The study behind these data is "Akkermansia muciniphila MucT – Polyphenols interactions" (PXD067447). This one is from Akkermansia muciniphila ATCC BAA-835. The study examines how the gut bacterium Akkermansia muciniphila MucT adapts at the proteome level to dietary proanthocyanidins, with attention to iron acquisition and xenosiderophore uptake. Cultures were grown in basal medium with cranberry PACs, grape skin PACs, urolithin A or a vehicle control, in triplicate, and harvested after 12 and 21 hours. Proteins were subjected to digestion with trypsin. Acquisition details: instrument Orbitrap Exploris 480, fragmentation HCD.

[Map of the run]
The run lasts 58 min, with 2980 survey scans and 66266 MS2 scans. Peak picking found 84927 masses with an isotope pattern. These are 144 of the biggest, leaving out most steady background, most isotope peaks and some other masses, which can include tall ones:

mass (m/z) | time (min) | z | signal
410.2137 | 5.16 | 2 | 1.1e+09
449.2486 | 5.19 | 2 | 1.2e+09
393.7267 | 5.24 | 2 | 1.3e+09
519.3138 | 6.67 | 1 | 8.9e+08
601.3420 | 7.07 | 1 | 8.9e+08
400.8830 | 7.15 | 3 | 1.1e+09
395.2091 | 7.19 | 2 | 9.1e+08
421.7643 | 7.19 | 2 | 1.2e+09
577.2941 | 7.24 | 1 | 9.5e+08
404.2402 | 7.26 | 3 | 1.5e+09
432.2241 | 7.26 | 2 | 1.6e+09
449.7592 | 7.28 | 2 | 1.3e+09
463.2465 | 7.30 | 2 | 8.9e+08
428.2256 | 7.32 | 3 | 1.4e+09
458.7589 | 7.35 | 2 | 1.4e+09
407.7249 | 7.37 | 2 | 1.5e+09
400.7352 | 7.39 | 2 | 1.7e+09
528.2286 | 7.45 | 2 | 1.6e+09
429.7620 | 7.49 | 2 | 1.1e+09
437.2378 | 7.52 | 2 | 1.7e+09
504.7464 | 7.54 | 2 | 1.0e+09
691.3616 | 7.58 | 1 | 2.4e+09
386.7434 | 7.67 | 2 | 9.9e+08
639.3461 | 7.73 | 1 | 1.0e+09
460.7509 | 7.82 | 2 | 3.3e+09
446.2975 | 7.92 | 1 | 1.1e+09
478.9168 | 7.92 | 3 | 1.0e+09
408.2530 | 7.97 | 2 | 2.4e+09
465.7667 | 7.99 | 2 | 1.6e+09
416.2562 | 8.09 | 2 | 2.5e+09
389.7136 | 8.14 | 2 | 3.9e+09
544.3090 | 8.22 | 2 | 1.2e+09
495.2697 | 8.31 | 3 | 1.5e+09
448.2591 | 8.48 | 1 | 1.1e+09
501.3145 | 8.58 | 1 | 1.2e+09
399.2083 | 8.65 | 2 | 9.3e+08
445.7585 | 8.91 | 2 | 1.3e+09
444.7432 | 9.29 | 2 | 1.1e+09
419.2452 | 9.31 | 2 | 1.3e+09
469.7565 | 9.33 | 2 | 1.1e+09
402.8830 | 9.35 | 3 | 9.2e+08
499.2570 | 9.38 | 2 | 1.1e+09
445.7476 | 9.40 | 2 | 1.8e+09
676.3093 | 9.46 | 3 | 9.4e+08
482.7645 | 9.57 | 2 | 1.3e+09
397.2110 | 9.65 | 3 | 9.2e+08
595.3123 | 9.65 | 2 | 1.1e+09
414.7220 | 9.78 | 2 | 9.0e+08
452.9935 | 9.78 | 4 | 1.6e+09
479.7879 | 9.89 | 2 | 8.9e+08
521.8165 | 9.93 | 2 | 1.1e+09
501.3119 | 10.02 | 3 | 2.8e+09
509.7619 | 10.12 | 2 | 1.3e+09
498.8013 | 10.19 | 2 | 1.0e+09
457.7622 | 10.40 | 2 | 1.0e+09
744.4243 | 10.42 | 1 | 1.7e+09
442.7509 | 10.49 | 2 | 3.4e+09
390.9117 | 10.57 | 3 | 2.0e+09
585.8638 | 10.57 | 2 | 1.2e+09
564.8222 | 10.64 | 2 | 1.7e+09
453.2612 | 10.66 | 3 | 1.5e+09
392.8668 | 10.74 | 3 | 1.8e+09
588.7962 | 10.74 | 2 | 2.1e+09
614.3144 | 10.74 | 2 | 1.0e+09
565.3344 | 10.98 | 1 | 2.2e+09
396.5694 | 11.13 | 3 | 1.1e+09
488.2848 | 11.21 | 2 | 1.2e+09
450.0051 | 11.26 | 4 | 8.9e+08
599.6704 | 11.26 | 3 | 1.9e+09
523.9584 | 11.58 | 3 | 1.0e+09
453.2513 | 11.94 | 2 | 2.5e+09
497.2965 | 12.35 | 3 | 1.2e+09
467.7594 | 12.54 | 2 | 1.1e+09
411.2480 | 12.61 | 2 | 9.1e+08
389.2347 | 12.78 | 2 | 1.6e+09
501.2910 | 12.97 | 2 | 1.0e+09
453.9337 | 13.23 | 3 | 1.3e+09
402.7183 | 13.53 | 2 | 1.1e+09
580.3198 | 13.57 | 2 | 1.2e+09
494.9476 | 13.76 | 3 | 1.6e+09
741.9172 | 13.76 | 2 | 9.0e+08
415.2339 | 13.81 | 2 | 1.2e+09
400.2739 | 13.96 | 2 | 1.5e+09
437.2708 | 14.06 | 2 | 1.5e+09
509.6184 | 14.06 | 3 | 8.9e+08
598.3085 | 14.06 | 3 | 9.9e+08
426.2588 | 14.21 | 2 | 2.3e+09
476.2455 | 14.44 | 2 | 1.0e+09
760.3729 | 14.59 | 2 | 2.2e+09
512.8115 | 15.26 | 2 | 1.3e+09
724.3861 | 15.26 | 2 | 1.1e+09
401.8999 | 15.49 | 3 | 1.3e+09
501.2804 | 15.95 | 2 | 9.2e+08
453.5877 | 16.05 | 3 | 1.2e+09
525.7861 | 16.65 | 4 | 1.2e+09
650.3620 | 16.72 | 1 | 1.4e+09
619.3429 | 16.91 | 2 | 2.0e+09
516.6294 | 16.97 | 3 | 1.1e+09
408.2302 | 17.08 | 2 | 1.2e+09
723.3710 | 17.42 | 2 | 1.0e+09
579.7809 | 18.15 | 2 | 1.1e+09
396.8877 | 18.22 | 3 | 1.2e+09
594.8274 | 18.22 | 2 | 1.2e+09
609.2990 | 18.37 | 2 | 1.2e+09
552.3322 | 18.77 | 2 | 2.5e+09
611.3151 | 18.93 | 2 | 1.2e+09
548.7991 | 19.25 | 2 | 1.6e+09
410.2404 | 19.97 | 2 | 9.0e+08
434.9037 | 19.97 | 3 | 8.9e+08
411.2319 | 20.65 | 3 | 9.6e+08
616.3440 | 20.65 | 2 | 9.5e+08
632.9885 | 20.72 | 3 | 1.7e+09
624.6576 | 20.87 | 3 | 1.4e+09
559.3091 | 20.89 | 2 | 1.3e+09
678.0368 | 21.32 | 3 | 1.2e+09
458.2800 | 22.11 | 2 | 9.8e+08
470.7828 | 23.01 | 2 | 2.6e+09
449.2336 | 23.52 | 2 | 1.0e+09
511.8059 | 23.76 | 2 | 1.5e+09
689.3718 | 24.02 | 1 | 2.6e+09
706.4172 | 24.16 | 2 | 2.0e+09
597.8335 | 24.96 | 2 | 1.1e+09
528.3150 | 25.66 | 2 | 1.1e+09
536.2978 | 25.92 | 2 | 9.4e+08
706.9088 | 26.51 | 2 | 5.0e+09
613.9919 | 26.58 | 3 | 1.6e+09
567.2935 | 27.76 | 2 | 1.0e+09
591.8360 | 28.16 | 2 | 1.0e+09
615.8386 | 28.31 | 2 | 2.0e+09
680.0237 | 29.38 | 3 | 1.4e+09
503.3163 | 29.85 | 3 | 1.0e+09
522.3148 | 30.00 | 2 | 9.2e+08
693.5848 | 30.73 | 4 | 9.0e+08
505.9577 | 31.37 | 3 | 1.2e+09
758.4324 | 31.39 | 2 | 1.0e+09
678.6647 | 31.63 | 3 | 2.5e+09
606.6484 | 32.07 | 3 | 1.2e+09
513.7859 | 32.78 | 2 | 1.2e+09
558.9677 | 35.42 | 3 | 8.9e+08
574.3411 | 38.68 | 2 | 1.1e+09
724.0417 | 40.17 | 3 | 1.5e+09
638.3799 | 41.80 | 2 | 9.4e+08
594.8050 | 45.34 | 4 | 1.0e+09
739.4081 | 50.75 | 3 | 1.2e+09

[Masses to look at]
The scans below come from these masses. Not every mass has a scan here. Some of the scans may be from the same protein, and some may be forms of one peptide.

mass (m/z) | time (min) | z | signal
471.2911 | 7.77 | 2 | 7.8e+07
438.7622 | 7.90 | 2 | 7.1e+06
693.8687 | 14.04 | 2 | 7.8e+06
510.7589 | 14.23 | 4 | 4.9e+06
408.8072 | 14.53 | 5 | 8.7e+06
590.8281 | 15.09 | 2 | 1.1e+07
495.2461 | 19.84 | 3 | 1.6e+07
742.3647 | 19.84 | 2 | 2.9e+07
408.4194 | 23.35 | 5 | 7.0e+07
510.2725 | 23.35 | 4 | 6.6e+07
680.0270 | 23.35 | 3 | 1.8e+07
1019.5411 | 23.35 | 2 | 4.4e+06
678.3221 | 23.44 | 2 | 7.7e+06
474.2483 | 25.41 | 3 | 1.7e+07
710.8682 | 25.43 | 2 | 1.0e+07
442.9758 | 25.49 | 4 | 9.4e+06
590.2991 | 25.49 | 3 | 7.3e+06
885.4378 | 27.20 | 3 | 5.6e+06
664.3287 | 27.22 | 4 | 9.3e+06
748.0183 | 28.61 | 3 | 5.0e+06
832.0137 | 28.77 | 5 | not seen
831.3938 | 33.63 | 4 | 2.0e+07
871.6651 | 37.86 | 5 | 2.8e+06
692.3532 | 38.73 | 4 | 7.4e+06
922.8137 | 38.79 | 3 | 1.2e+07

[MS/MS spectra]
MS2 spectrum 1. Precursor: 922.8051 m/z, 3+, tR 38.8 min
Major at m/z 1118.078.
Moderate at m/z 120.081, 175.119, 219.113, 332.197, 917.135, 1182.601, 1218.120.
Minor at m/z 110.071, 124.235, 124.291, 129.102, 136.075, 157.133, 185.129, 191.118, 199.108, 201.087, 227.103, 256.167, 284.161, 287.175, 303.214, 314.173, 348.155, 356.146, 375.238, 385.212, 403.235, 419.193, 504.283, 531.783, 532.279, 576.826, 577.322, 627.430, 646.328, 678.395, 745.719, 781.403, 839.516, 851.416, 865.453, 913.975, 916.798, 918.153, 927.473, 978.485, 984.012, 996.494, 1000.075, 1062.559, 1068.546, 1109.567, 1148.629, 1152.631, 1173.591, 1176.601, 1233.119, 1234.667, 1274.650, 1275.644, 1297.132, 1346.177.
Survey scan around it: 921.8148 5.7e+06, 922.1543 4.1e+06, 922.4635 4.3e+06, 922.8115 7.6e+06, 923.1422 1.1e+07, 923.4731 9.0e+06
Ions assigned: 1118.078 -> y19 2+; 219.113 -> b2; 1182.601 -> y20 2+; 1218.120 -> y21 2+; 332.197 -> b3; 917.135 -> prec-NH3 3+; 175.119 -> y1; 120.081 -> Imm-F; 1109.567 -> y19-NH3 2+; 916.798 -> prec-H2O 3+; 191.118 -> a2; 678.395 -> y5; 403.235 -> b4; 185.129 -> int. AL; 1062.559 -> y9; 532.279 -> b5; 227.103 -> int. EP; 927.473 -> y15 2+; 1173.591 -> y20-H2O 2+; 1274.650 -> y22 2+; 303.214 -> y2; 504.283 -> a5; 1176.601 -> y10; 136.075 -> Imm-Y; 978.485 -> b18-H2O 2+; 531.783 -> y9 2+; 385.212 -> int. ALAE; 314.173 -> int. LAE; 201.087 -> int. AE; 984.012 -> y16 2+; 199.108 -> int. PT; 375.238 -> a4; 256.167 -> int. ALA; 157.133 -> int. AL-CO
Top hit: FALAEPGNIYNRLMNPTADVFEKR
Assignment confidence: 0.90
Other possibilities: none in contention
Probably co-isolated: LGMHLAGTSQPEESISYFDEILDPSEPDPVRKK [z=4] - 627.430 -> y5; 781.403 -> b8; 839.516 -> y7; 996.494 -> b10; 1152.631 -> y10

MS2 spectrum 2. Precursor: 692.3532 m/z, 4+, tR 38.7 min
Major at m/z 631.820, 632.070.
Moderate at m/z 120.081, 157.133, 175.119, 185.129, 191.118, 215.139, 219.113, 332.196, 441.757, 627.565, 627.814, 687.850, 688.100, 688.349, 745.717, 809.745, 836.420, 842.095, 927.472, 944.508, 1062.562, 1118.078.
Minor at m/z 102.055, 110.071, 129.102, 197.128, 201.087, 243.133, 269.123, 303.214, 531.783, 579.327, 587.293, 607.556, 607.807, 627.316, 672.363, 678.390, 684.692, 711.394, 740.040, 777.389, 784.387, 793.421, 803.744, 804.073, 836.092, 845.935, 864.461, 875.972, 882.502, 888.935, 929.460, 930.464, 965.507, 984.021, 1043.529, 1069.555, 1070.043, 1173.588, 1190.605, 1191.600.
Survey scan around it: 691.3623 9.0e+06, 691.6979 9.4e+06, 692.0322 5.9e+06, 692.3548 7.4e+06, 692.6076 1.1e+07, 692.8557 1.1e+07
Same neutral mass as scan 1, in a different charge state and at about the same time. The peaks in common include scan 1's y1, y2, y5, y9, y9 2+, y15 2+, y16 2+ and y19 2+.
Ions assigned: 745.717 -> y19 3+; 120.081 -> Imm-F; 219.113 -> b2; 1118.078 -> y19 2+; 927.472 -> y15 2+; 688.349 -> prec-NH3 4+ iso1; 191.118 -> a2; 688.100 -> prec-NH3 4+; 175.119 -> y1; 687.850 -> prec-H2O 4+; 1062.562 -> y9; 332.196 -> b3; 531.783 -> y9 2+; 864.461 -> y7; 1069.555 -> y18 2+; 793.421 -> y6; 1173.588 -> y20-H2O 2+; 579.327 -> y4; 845.935 -> y14 2+; 269.123 -> int. PGN; 303.214 -> y2; 678.390 -> y5; 965.507 -> y8; 102.055 -> Imm-E; 984.021 -> y16 2+
Top hit: FALAEPGNIYNRLMNPTADVFEKR
Assignment confidence: 0.90
Other possibilities: none in contention

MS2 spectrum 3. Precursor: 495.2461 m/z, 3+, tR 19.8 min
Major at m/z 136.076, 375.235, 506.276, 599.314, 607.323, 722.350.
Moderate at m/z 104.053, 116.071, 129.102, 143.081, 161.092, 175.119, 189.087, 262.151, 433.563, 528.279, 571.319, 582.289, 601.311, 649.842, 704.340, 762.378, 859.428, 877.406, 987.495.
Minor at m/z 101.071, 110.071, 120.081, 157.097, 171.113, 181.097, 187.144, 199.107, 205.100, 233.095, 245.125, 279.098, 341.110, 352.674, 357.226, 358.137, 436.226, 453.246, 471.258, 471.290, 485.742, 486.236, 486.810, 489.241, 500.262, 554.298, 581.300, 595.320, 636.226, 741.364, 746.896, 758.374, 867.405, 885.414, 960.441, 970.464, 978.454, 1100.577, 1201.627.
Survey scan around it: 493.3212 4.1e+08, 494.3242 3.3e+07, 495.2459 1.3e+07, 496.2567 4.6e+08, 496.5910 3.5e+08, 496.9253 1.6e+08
Ions assigned: 136.076 -> Imm-Y; 375.235 -> y3; 506.276 -> y4; 599.314 -> b6; 607.323 -> y5; 722.350 -> y6; 262.151 -> y2; 704.340 -> y6-H2O; 877.406 -> b8; 175.119 -> y1; 104.053 -> Imm-M; 571.319 -> a6; 762.378 -> b7; 582.289 -> b6-NH3; 528.279 -> b5; 279.098 -> int. YD; 978.454 -> b9; 960.441 -> b9-H2O; 245.125 -> y2-NH3; 867.405 -> y7-H2O; 453.246 -> b4-H2O; 358.137 -> int. NDGA; 352.674 -> y6-H2O 2+; 205.100 -> int. TM-CO; 885.414 -> y7; 581.300 -> b6-H2O; 233.095 -> int. TM; 471.258 -> b4; 357.226 -> y3-H2O; 489.241 -> prec-H2O 3+
Top hit: KINDGAYDTMISR
Assignment confidence: 0.99
Other possibilities: none in contention

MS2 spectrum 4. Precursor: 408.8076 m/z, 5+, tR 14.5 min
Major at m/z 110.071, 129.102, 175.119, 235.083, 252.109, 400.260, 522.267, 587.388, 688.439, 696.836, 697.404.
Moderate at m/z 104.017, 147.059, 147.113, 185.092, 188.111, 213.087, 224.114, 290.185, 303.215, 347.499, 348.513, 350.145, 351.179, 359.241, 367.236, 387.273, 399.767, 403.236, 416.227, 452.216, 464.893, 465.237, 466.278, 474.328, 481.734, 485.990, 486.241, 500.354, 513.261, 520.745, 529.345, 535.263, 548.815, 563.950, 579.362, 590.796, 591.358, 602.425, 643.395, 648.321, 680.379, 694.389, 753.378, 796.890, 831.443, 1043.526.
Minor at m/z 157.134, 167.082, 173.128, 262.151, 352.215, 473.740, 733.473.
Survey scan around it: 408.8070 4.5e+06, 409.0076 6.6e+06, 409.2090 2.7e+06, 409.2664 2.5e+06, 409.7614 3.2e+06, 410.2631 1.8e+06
Ions assigned: 110.071 -> Imm-H; 522.267 -> y8 2+; 696.836 -> y11 2+; 175.119 -> y1; 563.950 -> y14 3+; 466.278 -> y3; 416.227 -> y6 2+; 464.893 -> y11 3+; 579.362 -> y4; 1043.526 -> y8; 590.796 -> y9 2+; 796.890 -> y13 2+; 694.389 -> y5; 513.261 -> y8-H2O 2+; 350.145 -> int. PDH; 290.185 -> y4 2+; 831.443 -> y6; 303.215 -> y2; 348.513 -> y8 3+; 351.179 -> b3; 535.263 -> b5; 753.378 -> y12 2+; 473.740 -> y7 2+
Top hit: VNHPSLPDHPDHDLYKR
Assignment confidence: 0.99
Other possibilities: none in contention

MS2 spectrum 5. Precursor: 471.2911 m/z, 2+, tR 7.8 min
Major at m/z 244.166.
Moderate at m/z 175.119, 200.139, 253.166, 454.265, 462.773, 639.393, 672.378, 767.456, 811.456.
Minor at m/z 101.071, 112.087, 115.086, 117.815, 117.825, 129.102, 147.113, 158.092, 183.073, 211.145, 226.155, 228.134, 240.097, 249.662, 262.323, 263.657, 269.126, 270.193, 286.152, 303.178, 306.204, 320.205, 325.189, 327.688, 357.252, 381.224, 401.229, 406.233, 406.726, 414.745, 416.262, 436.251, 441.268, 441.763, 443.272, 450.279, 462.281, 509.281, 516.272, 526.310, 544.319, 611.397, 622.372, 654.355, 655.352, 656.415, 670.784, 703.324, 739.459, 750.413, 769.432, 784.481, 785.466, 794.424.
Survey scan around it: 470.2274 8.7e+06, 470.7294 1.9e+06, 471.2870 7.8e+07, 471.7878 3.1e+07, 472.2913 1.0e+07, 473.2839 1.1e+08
Ions assigned: 175.119 -> y1; 672.378 -> y5; 767.456 -> b6; 462.773 -> prec-NH3 2+; 639.393 -> b5; 253.166 -> b2-NH3; 811.456 -> y6-NH3; 526.310 -> b4; 406.233 -> y6-NH3 2+; 739.459 -> a6; 544.319 -> y4; 611.397 -> a5; 414.745 -> y6 2+; 655.352 -> y5-NH3; 416.262 -> y3; 270.193 -> b2; 286.152 -> y2-NH3; 101.071 -> Imm-Q; 303.178 -> y2; 158.092 -> y1-NH3; 112.087 -> Imm-R-NH3; 263.657 -> b4 2+; 509.281 -> b4-NH3; 462.281 -> prec-H2O 2+; 622.372 -> b5-NH3; 381.224 -> b3-NH3; 320.205 -> b5 2+
Top hit: IRQQLQR
Assignment confidence: 0.90
Other possibilities: none in contention

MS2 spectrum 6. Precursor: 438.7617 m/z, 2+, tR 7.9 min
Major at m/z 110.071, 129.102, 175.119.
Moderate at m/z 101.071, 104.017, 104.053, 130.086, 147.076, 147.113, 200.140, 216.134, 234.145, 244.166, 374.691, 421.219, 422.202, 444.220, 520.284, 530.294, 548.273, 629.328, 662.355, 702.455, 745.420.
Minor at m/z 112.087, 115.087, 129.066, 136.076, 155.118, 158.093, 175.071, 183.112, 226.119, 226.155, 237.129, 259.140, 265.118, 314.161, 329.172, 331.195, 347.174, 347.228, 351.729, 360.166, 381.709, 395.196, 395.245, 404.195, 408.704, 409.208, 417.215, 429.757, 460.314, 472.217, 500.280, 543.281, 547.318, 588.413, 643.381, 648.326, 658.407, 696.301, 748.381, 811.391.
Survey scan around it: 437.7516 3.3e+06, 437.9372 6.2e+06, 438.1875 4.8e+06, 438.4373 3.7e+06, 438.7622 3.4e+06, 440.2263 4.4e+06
Ions assigned: 129.102 -> y1-H2O; 147.113 -> y1; 130.086 -> y1-NH3; 234.145 -> y2; 702.455 -> y6; 530.294 -> b5; 147.076 -> a2; 216.134 -> y2-H2O; 347.228 -> y3; 395.245 -> y7 2+; 429.757 -> prec-H2O 2+; 460.314 -> y4; 175.071 -> b2; 643.381 -> b6; 588.413 -> y5; 351.729 -> y6 2+; 417.215 -> b4
Top hit: SSNKILSK
Assignment confidence: 0.99
Other possibilities: none in contention

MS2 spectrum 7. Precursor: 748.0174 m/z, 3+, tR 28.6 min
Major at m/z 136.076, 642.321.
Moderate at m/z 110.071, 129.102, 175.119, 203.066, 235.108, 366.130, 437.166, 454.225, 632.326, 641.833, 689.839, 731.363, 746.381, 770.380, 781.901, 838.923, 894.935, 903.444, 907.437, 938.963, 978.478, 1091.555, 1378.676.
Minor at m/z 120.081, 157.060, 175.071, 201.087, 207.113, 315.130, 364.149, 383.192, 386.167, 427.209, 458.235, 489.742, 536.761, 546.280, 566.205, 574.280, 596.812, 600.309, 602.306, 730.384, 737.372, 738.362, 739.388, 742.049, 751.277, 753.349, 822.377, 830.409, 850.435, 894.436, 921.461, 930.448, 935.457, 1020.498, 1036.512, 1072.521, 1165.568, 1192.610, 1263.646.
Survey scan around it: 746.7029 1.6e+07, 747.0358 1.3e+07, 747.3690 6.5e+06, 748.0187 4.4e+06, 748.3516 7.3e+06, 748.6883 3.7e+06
Ions assigned: 136.076 -> Imm-Y; 642.321 -> y6; 366.130 -> b3; 746.381 -> y14 2+; 838.923 -> y16 2+; 903.444 -> y17 2+; 689.839 -> y13 2+; 978.478 -> y9; 907.437 -> y8; 938.963 -> y18 2+; 770.380 -> y7; 781.901 -> y15 2+; 632.326 -> y12 2+; 203.066 -> b2; 894.935 -> y17-NH3 2+; 1378.676 -> y13; 175.119 -> y1; 437.166 -> b4; 1091.555 -> y10; 235.108 -> int. YA; 110.071 -> Imm-H; 454.225 -> y8 2+; 207.113 -> int. YA-CO; 1192.610 -> y11; 830.409 -> y16-NH3 2+; 894.436 -> y17-H2O 2+; 315.130 -> int. AEN; 458.235 -> y4; 1020.498 -> y19 2+; 737.372 -> y14-H2O 2+; 1263.646 -> y12; 596.812 -> y11 2+; 930.448 -> y18-NH3 2+; 546.280 -> y10 2+; 566.205 -> b5; 175.071 -> a2; 386.167 -> int. AENA; 201.087 -> int. AE; 489.742 -> y9 2+; 753.349 -> y7-NH3; 364.149 -> int. YAE
Top hit: SDYAENAIDATIAHQPSPGER
Assignment confidence: 0.99
Other possibilities: none in contention

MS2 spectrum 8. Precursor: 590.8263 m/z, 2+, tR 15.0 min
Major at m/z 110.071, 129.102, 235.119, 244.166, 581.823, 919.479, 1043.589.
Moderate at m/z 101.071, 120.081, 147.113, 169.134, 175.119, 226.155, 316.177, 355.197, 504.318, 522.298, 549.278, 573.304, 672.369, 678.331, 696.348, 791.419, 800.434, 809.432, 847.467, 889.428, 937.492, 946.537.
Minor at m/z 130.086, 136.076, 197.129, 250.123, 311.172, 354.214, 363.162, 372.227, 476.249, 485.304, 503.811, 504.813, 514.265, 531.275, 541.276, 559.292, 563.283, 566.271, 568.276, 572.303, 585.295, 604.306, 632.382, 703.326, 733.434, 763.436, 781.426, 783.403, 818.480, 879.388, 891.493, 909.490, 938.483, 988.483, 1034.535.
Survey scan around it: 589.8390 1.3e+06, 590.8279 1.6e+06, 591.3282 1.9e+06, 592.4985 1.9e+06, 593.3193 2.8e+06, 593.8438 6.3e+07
Ions assigned: 244.166 -> y2; 110.071 -> Imm-H; 581.823 -> prec-H2O 2+; 919.479 -> b8-H2O; 235.119 -> b2; 129.102 -> y1-H2O; 1043.589 -> y9; 847.467 -> y7; 522.298 -> y9 2+; 946.537 -> y8; 937.492 -> b8; 355.197 -> y3-NH3; 169.134 -> int. PV-CO; 791.419 -> b7-H2O; 809.432 -> b7; 696.348 -> b6; 147.113 -> y1; 226.155 -> y2-H2O; 316.177 -> b3-H2O; 101.071 -> Imm-Q; 120.081 -> Imm-F; 678.331 -> b6-H2O; 672.369 -> int. PVNTFI; 549.278 -> b5; 354.214 -> y3-H2O; 197.129 -> int. PV; 372.227 -> y3; 632.382 -> y5; 311.172 -> int. PVN; 476.249 -> int. NTFI; 485.304 -> y4; 130.086 -> y1-NH3; 1034.535 -> b9; 909.490 -> a8
Top hit: HPVNTFIQPK
Assignment confidence: 0.99
Other possibilities: none in contention

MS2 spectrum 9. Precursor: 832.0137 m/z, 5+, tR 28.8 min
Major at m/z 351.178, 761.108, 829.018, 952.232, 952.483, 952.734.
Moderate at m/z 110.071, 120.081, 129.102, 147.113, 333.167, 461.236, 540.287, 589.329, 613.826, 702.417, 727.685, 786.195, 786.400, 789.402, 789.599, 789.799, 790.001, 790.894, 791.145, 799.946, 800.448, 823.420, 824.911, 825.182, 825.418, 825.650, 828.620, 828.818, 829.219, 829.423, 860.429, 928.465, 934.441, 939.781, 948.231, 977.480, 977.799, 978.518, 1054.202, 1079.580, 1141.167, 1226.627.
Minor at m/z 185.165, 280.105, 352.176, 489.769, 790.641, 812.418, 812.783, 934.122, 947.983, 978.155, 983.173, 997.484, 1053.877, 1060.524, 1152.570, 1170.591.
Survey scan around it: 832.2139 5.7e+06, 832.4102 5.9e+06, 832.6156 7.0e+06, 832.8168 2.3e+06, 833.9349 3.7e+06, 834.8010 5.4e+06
Ions assigned: 351.178 -> b3; 829.018 -> prec-NH3 5+ iso2; 828.818 -> prec-NH3 5+ iso1; 828.620 -> prec-NH3 5+; 110.071 -> Imm-H; 120.081 -> Imm-F; 829.219 -> prec-NH3 5+ iso3; 129.102 -> y1-H2O; 790.894 -> y16-NH3 2+; 978.518 -> y9; 1054.202 -> y28 3+ iso1; 461.236 -> y5; 589.329 -> y6; 860.429 -> b8; 1079.580 -> y10; 702.417 -> y7; 613.826 -> y11 2+; 147.113 -> y1; 939.781 -> b25 3+; 1226.627 -> y11; 977.480 -> b26 3+; 540.287 -> y10 2+; 333.167 -> b9 3+; 1053.877 -> y28 3+; 983.173 -> y26 3+; 489.769 -> y9 2+; 997.484 -> b9
Top hit: VNHPSLPDHPDHDLYKRYYPNGGGSIFTFEIKGGAEK
Assignment confidence: 0.90
Other possibilities: none in contention

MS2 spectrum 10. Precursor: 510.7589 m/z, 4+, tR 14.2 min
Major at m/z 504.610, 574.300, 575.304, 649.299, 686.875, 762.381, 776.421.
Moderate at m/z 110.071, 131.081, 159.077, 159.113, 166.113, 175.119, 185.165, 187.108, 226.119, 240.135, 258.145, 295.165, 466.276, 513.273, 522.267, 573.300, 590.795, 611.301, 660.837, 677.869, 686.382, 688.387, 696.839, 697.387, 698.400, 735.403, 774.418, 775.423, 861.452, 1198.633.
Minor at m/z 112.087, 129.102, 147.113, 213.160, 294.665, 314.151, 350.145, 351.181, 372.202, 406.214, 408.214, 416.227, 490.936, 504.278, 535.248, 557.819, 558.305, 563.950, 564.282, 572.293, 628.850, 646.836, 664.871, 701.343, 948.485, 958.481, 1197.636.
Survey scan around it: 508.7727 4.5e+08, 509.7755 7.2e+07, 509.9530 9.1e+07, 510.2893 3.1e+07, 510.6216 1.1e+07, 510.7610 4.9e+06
The same neutral mass as scan 4, at another charge and at about the same time. Recurring here: that scan's b3, y1, y3, y6 2+, y8 2+, y9 2+, y11 2+ and y14 3+.
Ions assigned: 110.071 -> Imm-H; 175.119 -> y1; 522.267 -> y8 2+; 696.839 -> y11 2+; 590.795 -> y9 2+; 466.276 -> y3; 351.181 -> b3; 416.227 -> y6 2+; 564.282 -> y14 3+ iso1; 563.950 -> y14 3+; 112.087 -> Imm-R-NH3
Top hit: VNHPSLPDHPDHDLYKR
Assignment confidence: 0.90
Other possibilities: none in contention

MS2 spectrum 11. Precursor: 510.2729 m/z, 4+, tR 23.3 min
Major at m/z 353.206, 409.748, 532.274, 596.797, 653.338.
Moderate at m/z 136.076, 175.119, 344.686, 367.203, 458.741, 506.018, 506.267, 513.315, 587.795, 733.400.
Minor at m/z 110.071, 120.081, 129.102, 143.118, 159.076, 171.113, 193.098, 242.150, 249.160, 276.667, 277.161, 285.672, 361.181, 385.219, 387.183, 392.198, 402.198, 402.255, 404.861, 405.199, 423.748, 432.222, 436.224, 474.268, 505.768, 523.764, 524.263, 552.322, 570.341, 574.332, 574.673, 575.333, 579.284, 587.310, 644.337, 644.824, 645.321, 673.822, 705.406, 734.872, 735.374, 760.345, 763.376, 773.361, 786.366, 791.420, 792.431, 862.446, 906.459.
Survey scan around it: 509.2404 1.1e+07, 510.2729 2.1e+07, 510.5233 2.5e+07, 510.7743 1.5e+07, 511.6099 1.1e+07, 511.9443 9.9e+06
Ions assigned: 596.797 -> y9 2+; 532.274 -> y8 2+; 653.338 -> y10 2+; 136.076 -> Imm-Y; 733.400 -> b6; 344.686 -> y5 2+; 587.795 -> y9-H2O 2+; 506.267 -> prec-NH3 4+ iso1; 458.741 -> y7 2+; 506.018 -> prec-NH3 4+; 175.119 -> y1; 367.203 -> b6 2+; 513.315 -> b4; 705.406 -> a6; 570.341 -> b5; 505.768 -> prec-H2O 4+; 735.374 -> y11 2+ iso1; 110.071 -> Imm-H; 423.748 -> b7 2+; 120.081 -> Imm-F; 763.376 -> y12 2+; 734.872 -> y11 2+; 276.667 -> b5-H2O 2+; 385.219 -> b3; 524.263 -> y8-NH3 2+ iso1; 523.764 -> y8-NH3 2+; 402.198 -> y6 2+; 645.321 -> y10-NH3 2+ iso1; 644.824 -> y10-NH3 2+; 285.672 -> b5 2+; 786.366 -> y6-NH3; 552.322 -> b5-H2O; 277.161 -> b5-NH3 2+; 644.337 -> y10-H2O 2+
Top hit: LRDKGYIEFLDRGHYR
Assignment confidence: 0.99
Other possibilities: none in contention

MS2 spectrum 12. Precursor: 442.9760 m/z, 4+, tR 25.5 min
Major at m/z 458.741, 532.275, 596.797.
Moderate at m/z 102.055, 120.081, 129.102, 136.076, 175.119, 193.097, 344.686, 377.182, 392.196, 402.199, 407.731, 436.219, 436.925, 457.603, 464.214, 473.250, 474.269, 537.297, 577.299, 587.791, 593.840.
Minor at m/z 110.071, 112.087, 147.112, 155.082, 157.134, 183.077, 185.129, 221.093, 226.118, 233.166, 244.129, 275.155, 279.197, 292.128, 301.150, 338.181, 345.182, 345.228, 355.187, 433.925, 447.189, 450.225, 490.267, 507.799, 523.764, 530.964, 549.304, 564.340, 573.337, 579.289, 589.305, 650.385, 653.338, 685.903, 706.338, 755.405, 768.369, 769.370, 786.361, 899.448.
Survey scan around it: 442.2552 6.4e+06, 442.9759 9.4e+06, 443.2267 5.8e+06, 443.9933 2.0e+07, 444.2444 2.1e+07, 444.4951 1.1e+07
Relative to scan 11, the neutral mass is about 269.19 Da lighter. Shared peaks include scan 11's y1, y5 2+, y6 2+, y7 2+, y8 2+, y9 2+ and y10 2+. Shifted by that mass: that scan's b4 to 244.129 (b2 here), b5 to 301.150 (b3 here), b6 to 464.214 (b4 here).
Ions assigned: 532.275 -> y8 2+; 458.741 -> y7 2+; 596.797 -> y9 2+; 120.081 -> Imm-F; 587.791 -> y9-H2O 2+; 102.055 -> Imm-E; 464.214 -> b4; 136.076 -> Imm-Y; 402.199 -> y6 2+; 344.686 -> y5 2+; 175.119 -> y1; 577.299 -> b5; 436.219 -> a4; 193.097 -> int. GY-CO; 549.304 -> a5; 653.338 -> y10 2+; 221.093 -> int. GY; 523.764 -> y8-NH3 2+; 786.361 -> y6-NH3; 226.118 -> b2-H2O; 338.181 -> y2; 110.071 -> Imm-H; 706.338 -> b6; 450.225 -> y7-NH3 2+; 355.187 -> y8 3+; 447.189 -> b4-NH3; 301.150 -> b3; 899.448 -> y7-NH3; 244.129 -> b2; 112.087 -> Imm-R-NH3
Top hit: DKGYIEFLDRGHYR
Assignment confidence: 0.98
Other possibilities: none in contention

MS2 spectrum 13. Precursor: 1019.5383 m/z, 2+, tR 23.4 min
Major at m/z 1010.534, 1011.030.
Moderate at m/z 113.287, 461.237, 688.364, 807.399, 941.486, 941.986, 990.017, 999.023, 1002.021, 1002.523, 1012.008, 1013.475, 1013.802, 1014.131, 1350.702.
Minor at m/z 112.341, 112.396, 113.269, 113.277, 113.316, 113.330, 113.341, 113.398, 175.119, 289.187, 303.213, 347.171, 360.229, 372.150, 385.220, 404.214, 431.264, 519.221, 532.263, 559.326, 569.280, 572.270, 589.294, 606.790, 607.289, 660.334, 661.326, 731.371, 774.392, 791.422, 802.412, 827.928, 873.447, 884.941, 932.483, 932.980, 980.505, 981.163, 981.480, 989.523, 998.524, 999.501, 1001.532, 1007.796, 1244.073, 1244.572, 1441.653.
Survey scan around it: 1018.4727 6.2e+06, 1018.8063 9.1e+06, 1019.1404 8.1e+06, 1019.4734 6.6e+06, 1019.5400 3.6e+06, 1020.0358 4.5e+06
Ions assigned: 1011.030 -> prec-NH3 2+; 1010.534 -> prec-H2O 2+; 688.364 -> y5; 1350.702 -> b11; 175.119 -> y1; 385.220 -> b3; 932.980 -> b15 2+ iso1; 532.263 -> y4; 932.483 -> b15 2+; 884.941 -> y14 2+
Top hit: LRDKGYIEFLDRGHYR
Assignment confidence: 0.90
Other possibilities: none in contention

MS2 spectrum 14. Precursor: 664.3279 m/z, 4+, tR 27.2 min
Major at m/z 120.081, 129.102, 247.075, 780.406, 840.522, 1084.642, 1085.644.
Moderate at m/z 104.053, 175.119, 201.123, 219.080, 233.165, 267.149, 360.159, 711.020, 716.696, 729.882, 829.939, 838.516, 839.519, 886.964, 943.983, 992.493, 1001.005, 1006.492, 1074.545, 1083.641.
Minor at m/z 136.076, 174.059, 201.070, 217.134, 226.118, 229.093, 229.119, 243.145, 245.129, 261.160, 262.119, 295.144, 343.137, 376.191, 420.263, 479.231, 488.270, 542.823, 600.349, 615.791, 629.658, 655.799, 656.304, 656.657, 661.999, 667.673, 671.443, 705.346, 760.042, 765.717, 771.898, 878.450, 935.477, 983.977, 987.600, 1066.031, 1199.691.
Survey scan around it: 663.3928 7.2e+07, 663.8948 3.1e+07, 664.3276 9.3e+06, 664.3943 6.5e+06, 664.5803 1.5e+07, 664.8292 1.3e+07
Ions assigned: 780.406 -> y13 2+; 120.081 -> Imm-F; 247.075 -> b2; 1001.005 -> y17 2+; 360.159 -> b3; 943.983 -> y16 2+; 829.939 -> y14 2+; 886.964 -> y15 2+; 104.053 -> Imm-M; 729.882 -> y12 2+; 1074.545 -> y18 2+; 716.696 -> y18 3+; 992.493 -> y17-NH3 2+; 267.149 -> int. FF-CO; 219.080 -> a2; 233.165 -> int. LF-CO; 175.119 -> y1; 201.123 -> int. VT; 243.145 -> int. KN; 771.898 -> y13-NH3 2+; 667.673 -> y17 3+; 229.093 -> int. NN; 935.477 -> y16-NH3 2+; 262.119 -> int. FN; 765.717 -> y19 3+; 1066.031 -> y18-NH3 2+; 229.119 -> int. DL; 261.160 -> int. LF; 878.450 -> y15-NH3 2+; 295.144 -> int. FF; 136.076 -> Imm-Y; 629.658 -> y16 3+; 343.137 -> int. NNN
Top hit: MDLFFNNNVTEGYKNHSQIARR
Assignment confidence: 0.90
Other possibilities: none in contention

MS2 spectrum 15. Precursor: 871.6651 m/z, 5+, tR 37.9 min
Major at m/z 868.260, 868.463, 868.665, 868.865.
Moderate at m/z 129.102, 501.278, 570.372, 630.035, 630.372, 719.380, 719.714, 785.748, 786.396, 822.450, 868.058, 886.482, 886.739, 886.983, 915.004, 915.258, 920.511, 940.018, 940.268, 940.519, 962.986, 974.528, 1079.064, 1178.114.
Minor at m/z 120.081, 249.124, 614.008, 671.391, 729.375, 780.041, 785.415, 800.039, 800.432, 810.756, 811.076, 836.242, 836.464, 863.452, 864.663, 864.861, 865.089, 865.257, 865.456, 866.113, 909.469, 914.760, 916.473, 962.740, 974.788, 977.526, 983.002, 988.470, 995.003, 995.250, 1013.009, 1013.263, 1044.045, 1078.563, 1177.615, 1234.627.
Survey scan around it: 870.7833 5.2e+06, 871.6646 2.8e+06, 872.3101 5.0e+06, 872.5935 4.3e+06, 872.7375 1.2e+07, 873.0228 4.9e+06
Ions assigned: none
Top hit: unassigned

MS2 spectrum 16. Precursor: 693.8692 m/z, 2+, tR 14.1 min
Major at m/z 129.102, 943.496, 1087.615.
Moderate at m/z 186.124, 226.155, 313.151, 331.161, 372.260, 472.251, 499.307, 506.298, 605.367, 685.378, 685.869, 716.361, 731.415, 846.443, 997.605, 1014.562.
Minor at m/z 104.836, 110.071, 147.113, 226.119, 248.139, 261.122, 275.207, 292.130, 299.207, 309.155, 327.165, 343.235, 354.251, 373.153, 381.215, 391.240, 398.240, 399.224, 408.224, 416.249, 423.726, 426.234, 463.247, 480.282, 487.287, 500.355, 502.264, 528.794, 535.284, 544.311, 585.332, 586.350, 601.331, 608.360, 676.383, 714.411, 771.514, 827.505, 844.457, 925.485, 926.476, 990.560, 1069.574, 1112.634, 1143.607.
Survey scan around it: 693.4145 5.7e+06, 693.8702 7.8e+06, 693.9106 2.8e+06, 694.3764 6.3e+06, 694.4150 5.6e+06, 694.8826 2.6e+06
Ions assigned: 943.496 -> y7; 472.251 -> y7 2+; 313.151 -> b4-H2O; 331.161 -> b4; 226.119 -> b3-H2O; 426.234 -> b5-H2O; 925.485 -> y7-H2O; 1143.607 -> y9; 528.794 -> y8 2+; 926.476 -> y7-NH3; 463.247 -> y7-H2O 2+
Top hit: AATSLVKQYYSR
Assignment confidence: 0.80
Other possibilities: another sequence or form (0.20)
Probably co-isolated: IGKPYIQVDPKK [z=2] - 147.113 -> y1; 275.207 -> y2; 299.207 -> b3; 372.260 -> y3; 487.287 -> y4; 586.350 -> y5; 714.411 -> y6; 990.560 -> y8; 1014.562 -> b9; 1087.615 -> y9

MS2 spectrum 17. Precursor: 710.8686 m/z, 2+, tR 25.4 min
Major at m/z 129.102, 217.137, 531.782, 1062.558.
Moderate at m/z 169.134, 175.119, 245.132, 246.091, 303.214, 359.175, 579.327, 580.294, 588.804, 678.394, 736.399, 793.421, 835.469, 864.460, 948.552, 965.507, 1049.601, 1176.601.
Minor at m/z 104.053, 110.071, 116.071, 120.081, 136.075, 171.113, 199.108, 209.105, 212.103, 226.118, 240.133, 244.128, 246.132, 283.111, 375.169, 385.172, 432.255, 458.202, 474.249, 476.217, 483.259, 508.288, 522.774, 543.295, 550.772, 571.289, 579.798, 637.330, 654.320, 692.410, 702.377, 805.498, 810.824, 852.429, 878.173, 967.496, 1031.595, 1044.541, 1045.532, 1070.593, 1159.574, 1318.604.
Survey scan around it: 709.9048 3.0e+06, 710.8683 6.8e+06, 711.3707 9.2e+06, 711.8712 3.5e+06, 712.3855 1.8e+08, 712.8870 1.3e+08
Against scan 2, the neutral mass is about 1345.66 Da lighter. Recurring here: that scan's y2, y4, y5, y6, y7, y8, y9 and y9 2+.
Ions assigned: 1062.558 -> y9; 531.782 -> y9 2+; 217.137 -> a2; 245.132 -> b2; 1176.601 -> y10; 864.460 -> y7; 588.804 -> y10 2+; 965.507 -> y8; 793.421 -> y6; 678.394 -> y5; 175.119 -> y1; 359.175 -> b3; 580.294 -> y10-NH3 2+; 303.214 -> y2; 579.327 -> y4; 246.091 -> int. MN; 104.053 -> Imm-M; 212.103 -> int. NP; 385.172 -> int. PTAD; 579.798 -> y10-H2O 2+; 120.081 -> Imm-F; 1045.532 -> y9-NH3; 522.774 -> y9-H2O 2+; 483.259 -> y8 2+; 1159.574 -> y10-NH3; 654.320 -> y11 2+; 199.108 -> int. PT; 474.249 -> y8-H2O 2+; 171.113 -> int. PT-CO; 432.255 -> y3; 1044.541 -> y9-H2O
Top hit: LMNPTADVFEKR
Assignment confidence: 0.99
Other possibilities: none in contention

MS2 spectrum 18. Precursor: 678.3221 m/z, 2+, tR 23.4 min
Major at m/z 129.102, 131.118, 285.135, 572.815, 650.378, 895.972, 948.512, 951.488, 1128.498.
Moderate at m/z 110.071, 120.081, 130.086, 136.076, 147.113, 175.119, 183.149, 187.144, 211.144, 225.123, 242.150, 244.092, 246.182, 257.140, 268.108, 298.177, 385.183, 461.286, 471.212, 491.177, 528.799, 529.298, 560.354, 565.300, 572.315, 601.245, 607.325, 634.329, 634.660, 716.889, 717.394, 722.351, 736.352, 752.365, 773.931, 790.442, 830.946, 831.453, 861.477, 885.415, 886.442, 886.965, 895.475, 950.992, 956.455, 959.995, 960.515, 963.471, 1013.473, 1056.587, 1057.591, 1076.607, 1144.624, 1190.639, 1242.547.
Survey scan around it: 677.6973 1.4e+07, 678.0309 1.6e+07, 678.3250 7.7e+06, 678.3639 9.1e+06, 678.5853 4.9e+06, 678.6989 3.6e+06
Compared with scan 3, the neutral mass is about 128.09 Da lighter. Shared peaks include that scan's y1, y5, y6 and y7.
Ions assigned: 1128.498 -> y10; 885.415 -> y7; 722.351 -> y6; 136.076 -> Imm-Y; 175.119 -> y1; 607.325 -> y5; 1013.473 -> y9; 956.455 -> y8; 1242.547 -> y11
Top hit: INDGAYDTMISR
Assignment confidence: 0.90
Other possibilities: none in contention
Probably co-isolated: LQEDIDQIKSATEVASKR [z=3] - 242.150 -> b2; 461.286 -> y4; 560.354 -> y5; 790.442 -> y7; 861.477 -> y8; 948.512 -> y9; 1076.607 -> y10

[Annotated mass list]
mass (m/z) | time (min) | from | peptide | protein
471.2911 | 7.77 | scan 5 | IRQQLQR | Type II site-specific deoxyribonuclease (B2ULJ8)
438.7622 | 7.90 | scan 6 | SSNKILSK | Type II site-specific deoxyribonuclease (B2ULJ8)
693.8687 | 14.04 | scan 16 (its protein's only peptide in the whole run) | AATSLVKQYYSR (uncertain) | Mechanosensitive ion channel (A0A2N8HGY8), if the peptide is right (rests on one peptide)
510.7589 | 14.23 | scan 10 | VNHPSLPDHPDHDLYKR | O-acetylhomoserine/O-acetylserine sulfhydrylase (B2UP52)
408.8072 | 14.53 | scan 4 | VNHPSLPDHPDHDLYKR | O-acetylhomoserine/O-acetylserine sulfhydrylase (B2UP52)
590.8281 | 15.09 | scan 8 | HPVNTFIQPK | Type II site-specific deoxyribonuclease (B2ULJ8)
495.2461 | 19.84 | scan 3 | KINDGAYDTMISR | Type II site-specific deoxyribonuclease (B2ULJ8)
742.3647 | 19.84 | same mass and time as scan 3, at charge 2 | KINDGAYDTMISR | Type II site-specific deoxyribonuclease (B2ULJ8)
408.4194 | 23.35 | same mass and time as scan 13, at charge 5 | LRDKGYIEFLDRGHYR | Type II site-specific deoxyribonuclease (B2ULJ8)
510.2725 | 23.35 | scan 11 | LRDKGYIEFLDRGHYR | Type II site-specific deoxyribonuclease (B2ULJ8)
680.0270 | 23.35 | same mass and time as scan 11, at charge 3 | LRDKGYIEFLDRGHYR | Type II site-specific deoxyribonuclease (B2ULJ8)
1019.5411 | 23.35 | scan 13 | LRDKGYIEFLDRGHYR | Type II site-specific deoxyribonuclease (B2ULJ8)
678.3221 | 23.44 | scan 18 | INDGAYDTMISR | Type II site-specific deoxyribonuclease (B2ULJ8)
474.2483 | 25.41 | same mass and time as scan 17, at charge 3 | LMNPTADVFEKR | O-acetylhomoserine/O-acetylserine sulfhydrylase (B2UP52)
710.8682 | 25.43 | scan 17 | LMNPTADVFEKR | O-acetylhomoserine/O-acetylserine sulfhydrylase (B2UP52)
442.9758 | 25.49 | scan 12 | DKGYIEFLDRGHYR | Type II site-specific deoxyribonuclease (B2ULJ8)
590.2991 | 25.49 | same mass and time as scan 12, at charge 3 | DKGYIEFLDRGHYR | Type II site-specific deoxyribonuclease (B2ULJ8)
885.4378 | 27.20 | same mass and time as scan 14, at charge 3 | MDLFFNNNVTEGYKNHSQIARR | Type II site-specific deoxyribonuclease (B2ULJ8)
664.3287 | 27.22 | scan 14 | MDLFFNNNVTEGYKNHSQIARR | Type II site-specific deoxyribonuclease (B2ULJ8)
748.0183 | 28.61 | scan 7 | SDYAENAIDATIAHQPSPGER | NADH dehydrogenase (Ubiquinone) 24 kDa subunit (B2ULY9)
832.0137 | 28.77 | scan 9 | VNHPSLPDHPDHDLYKRYYPNGGGSIFTFEIKGGAEK | O-acetylhomoserine/O-acetylserine sulfhydrylase (B2UP52)
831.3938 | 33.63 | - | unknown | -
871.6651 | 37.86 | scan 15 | unknown | -
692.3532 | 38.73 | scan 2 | FALAEPGNIYNRLMNPTADVFEKR | O-acetylhomoserine/O-acetylserine sulfhydrylase (B2UP52)
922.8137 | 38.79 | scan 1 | FALAEPGNIYNRLMNPTADVFEKR | O-acetylhomoserine/O-acetylserine sulfhydrylase (B2UP52)

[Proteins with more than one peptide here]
- Scans 1, 2, 4, 9, 10 and 17: 4 peptides of O-acetylhomoserine/O-acetylserine sulfhydrylase (Amuc_2013, B2UP52). These scans cover residues 48-71 and 318-354 of its 428 residues.
- Scans 3, 5, 6, 8, 11, 12, 13, 14 and 18: 8 peptides of Type II site-specific deoxyribonuclease (Amuc_1564, B2ULJ8). These scans cover residues 1-22, 70-90 and 222-254 of its 256 residues.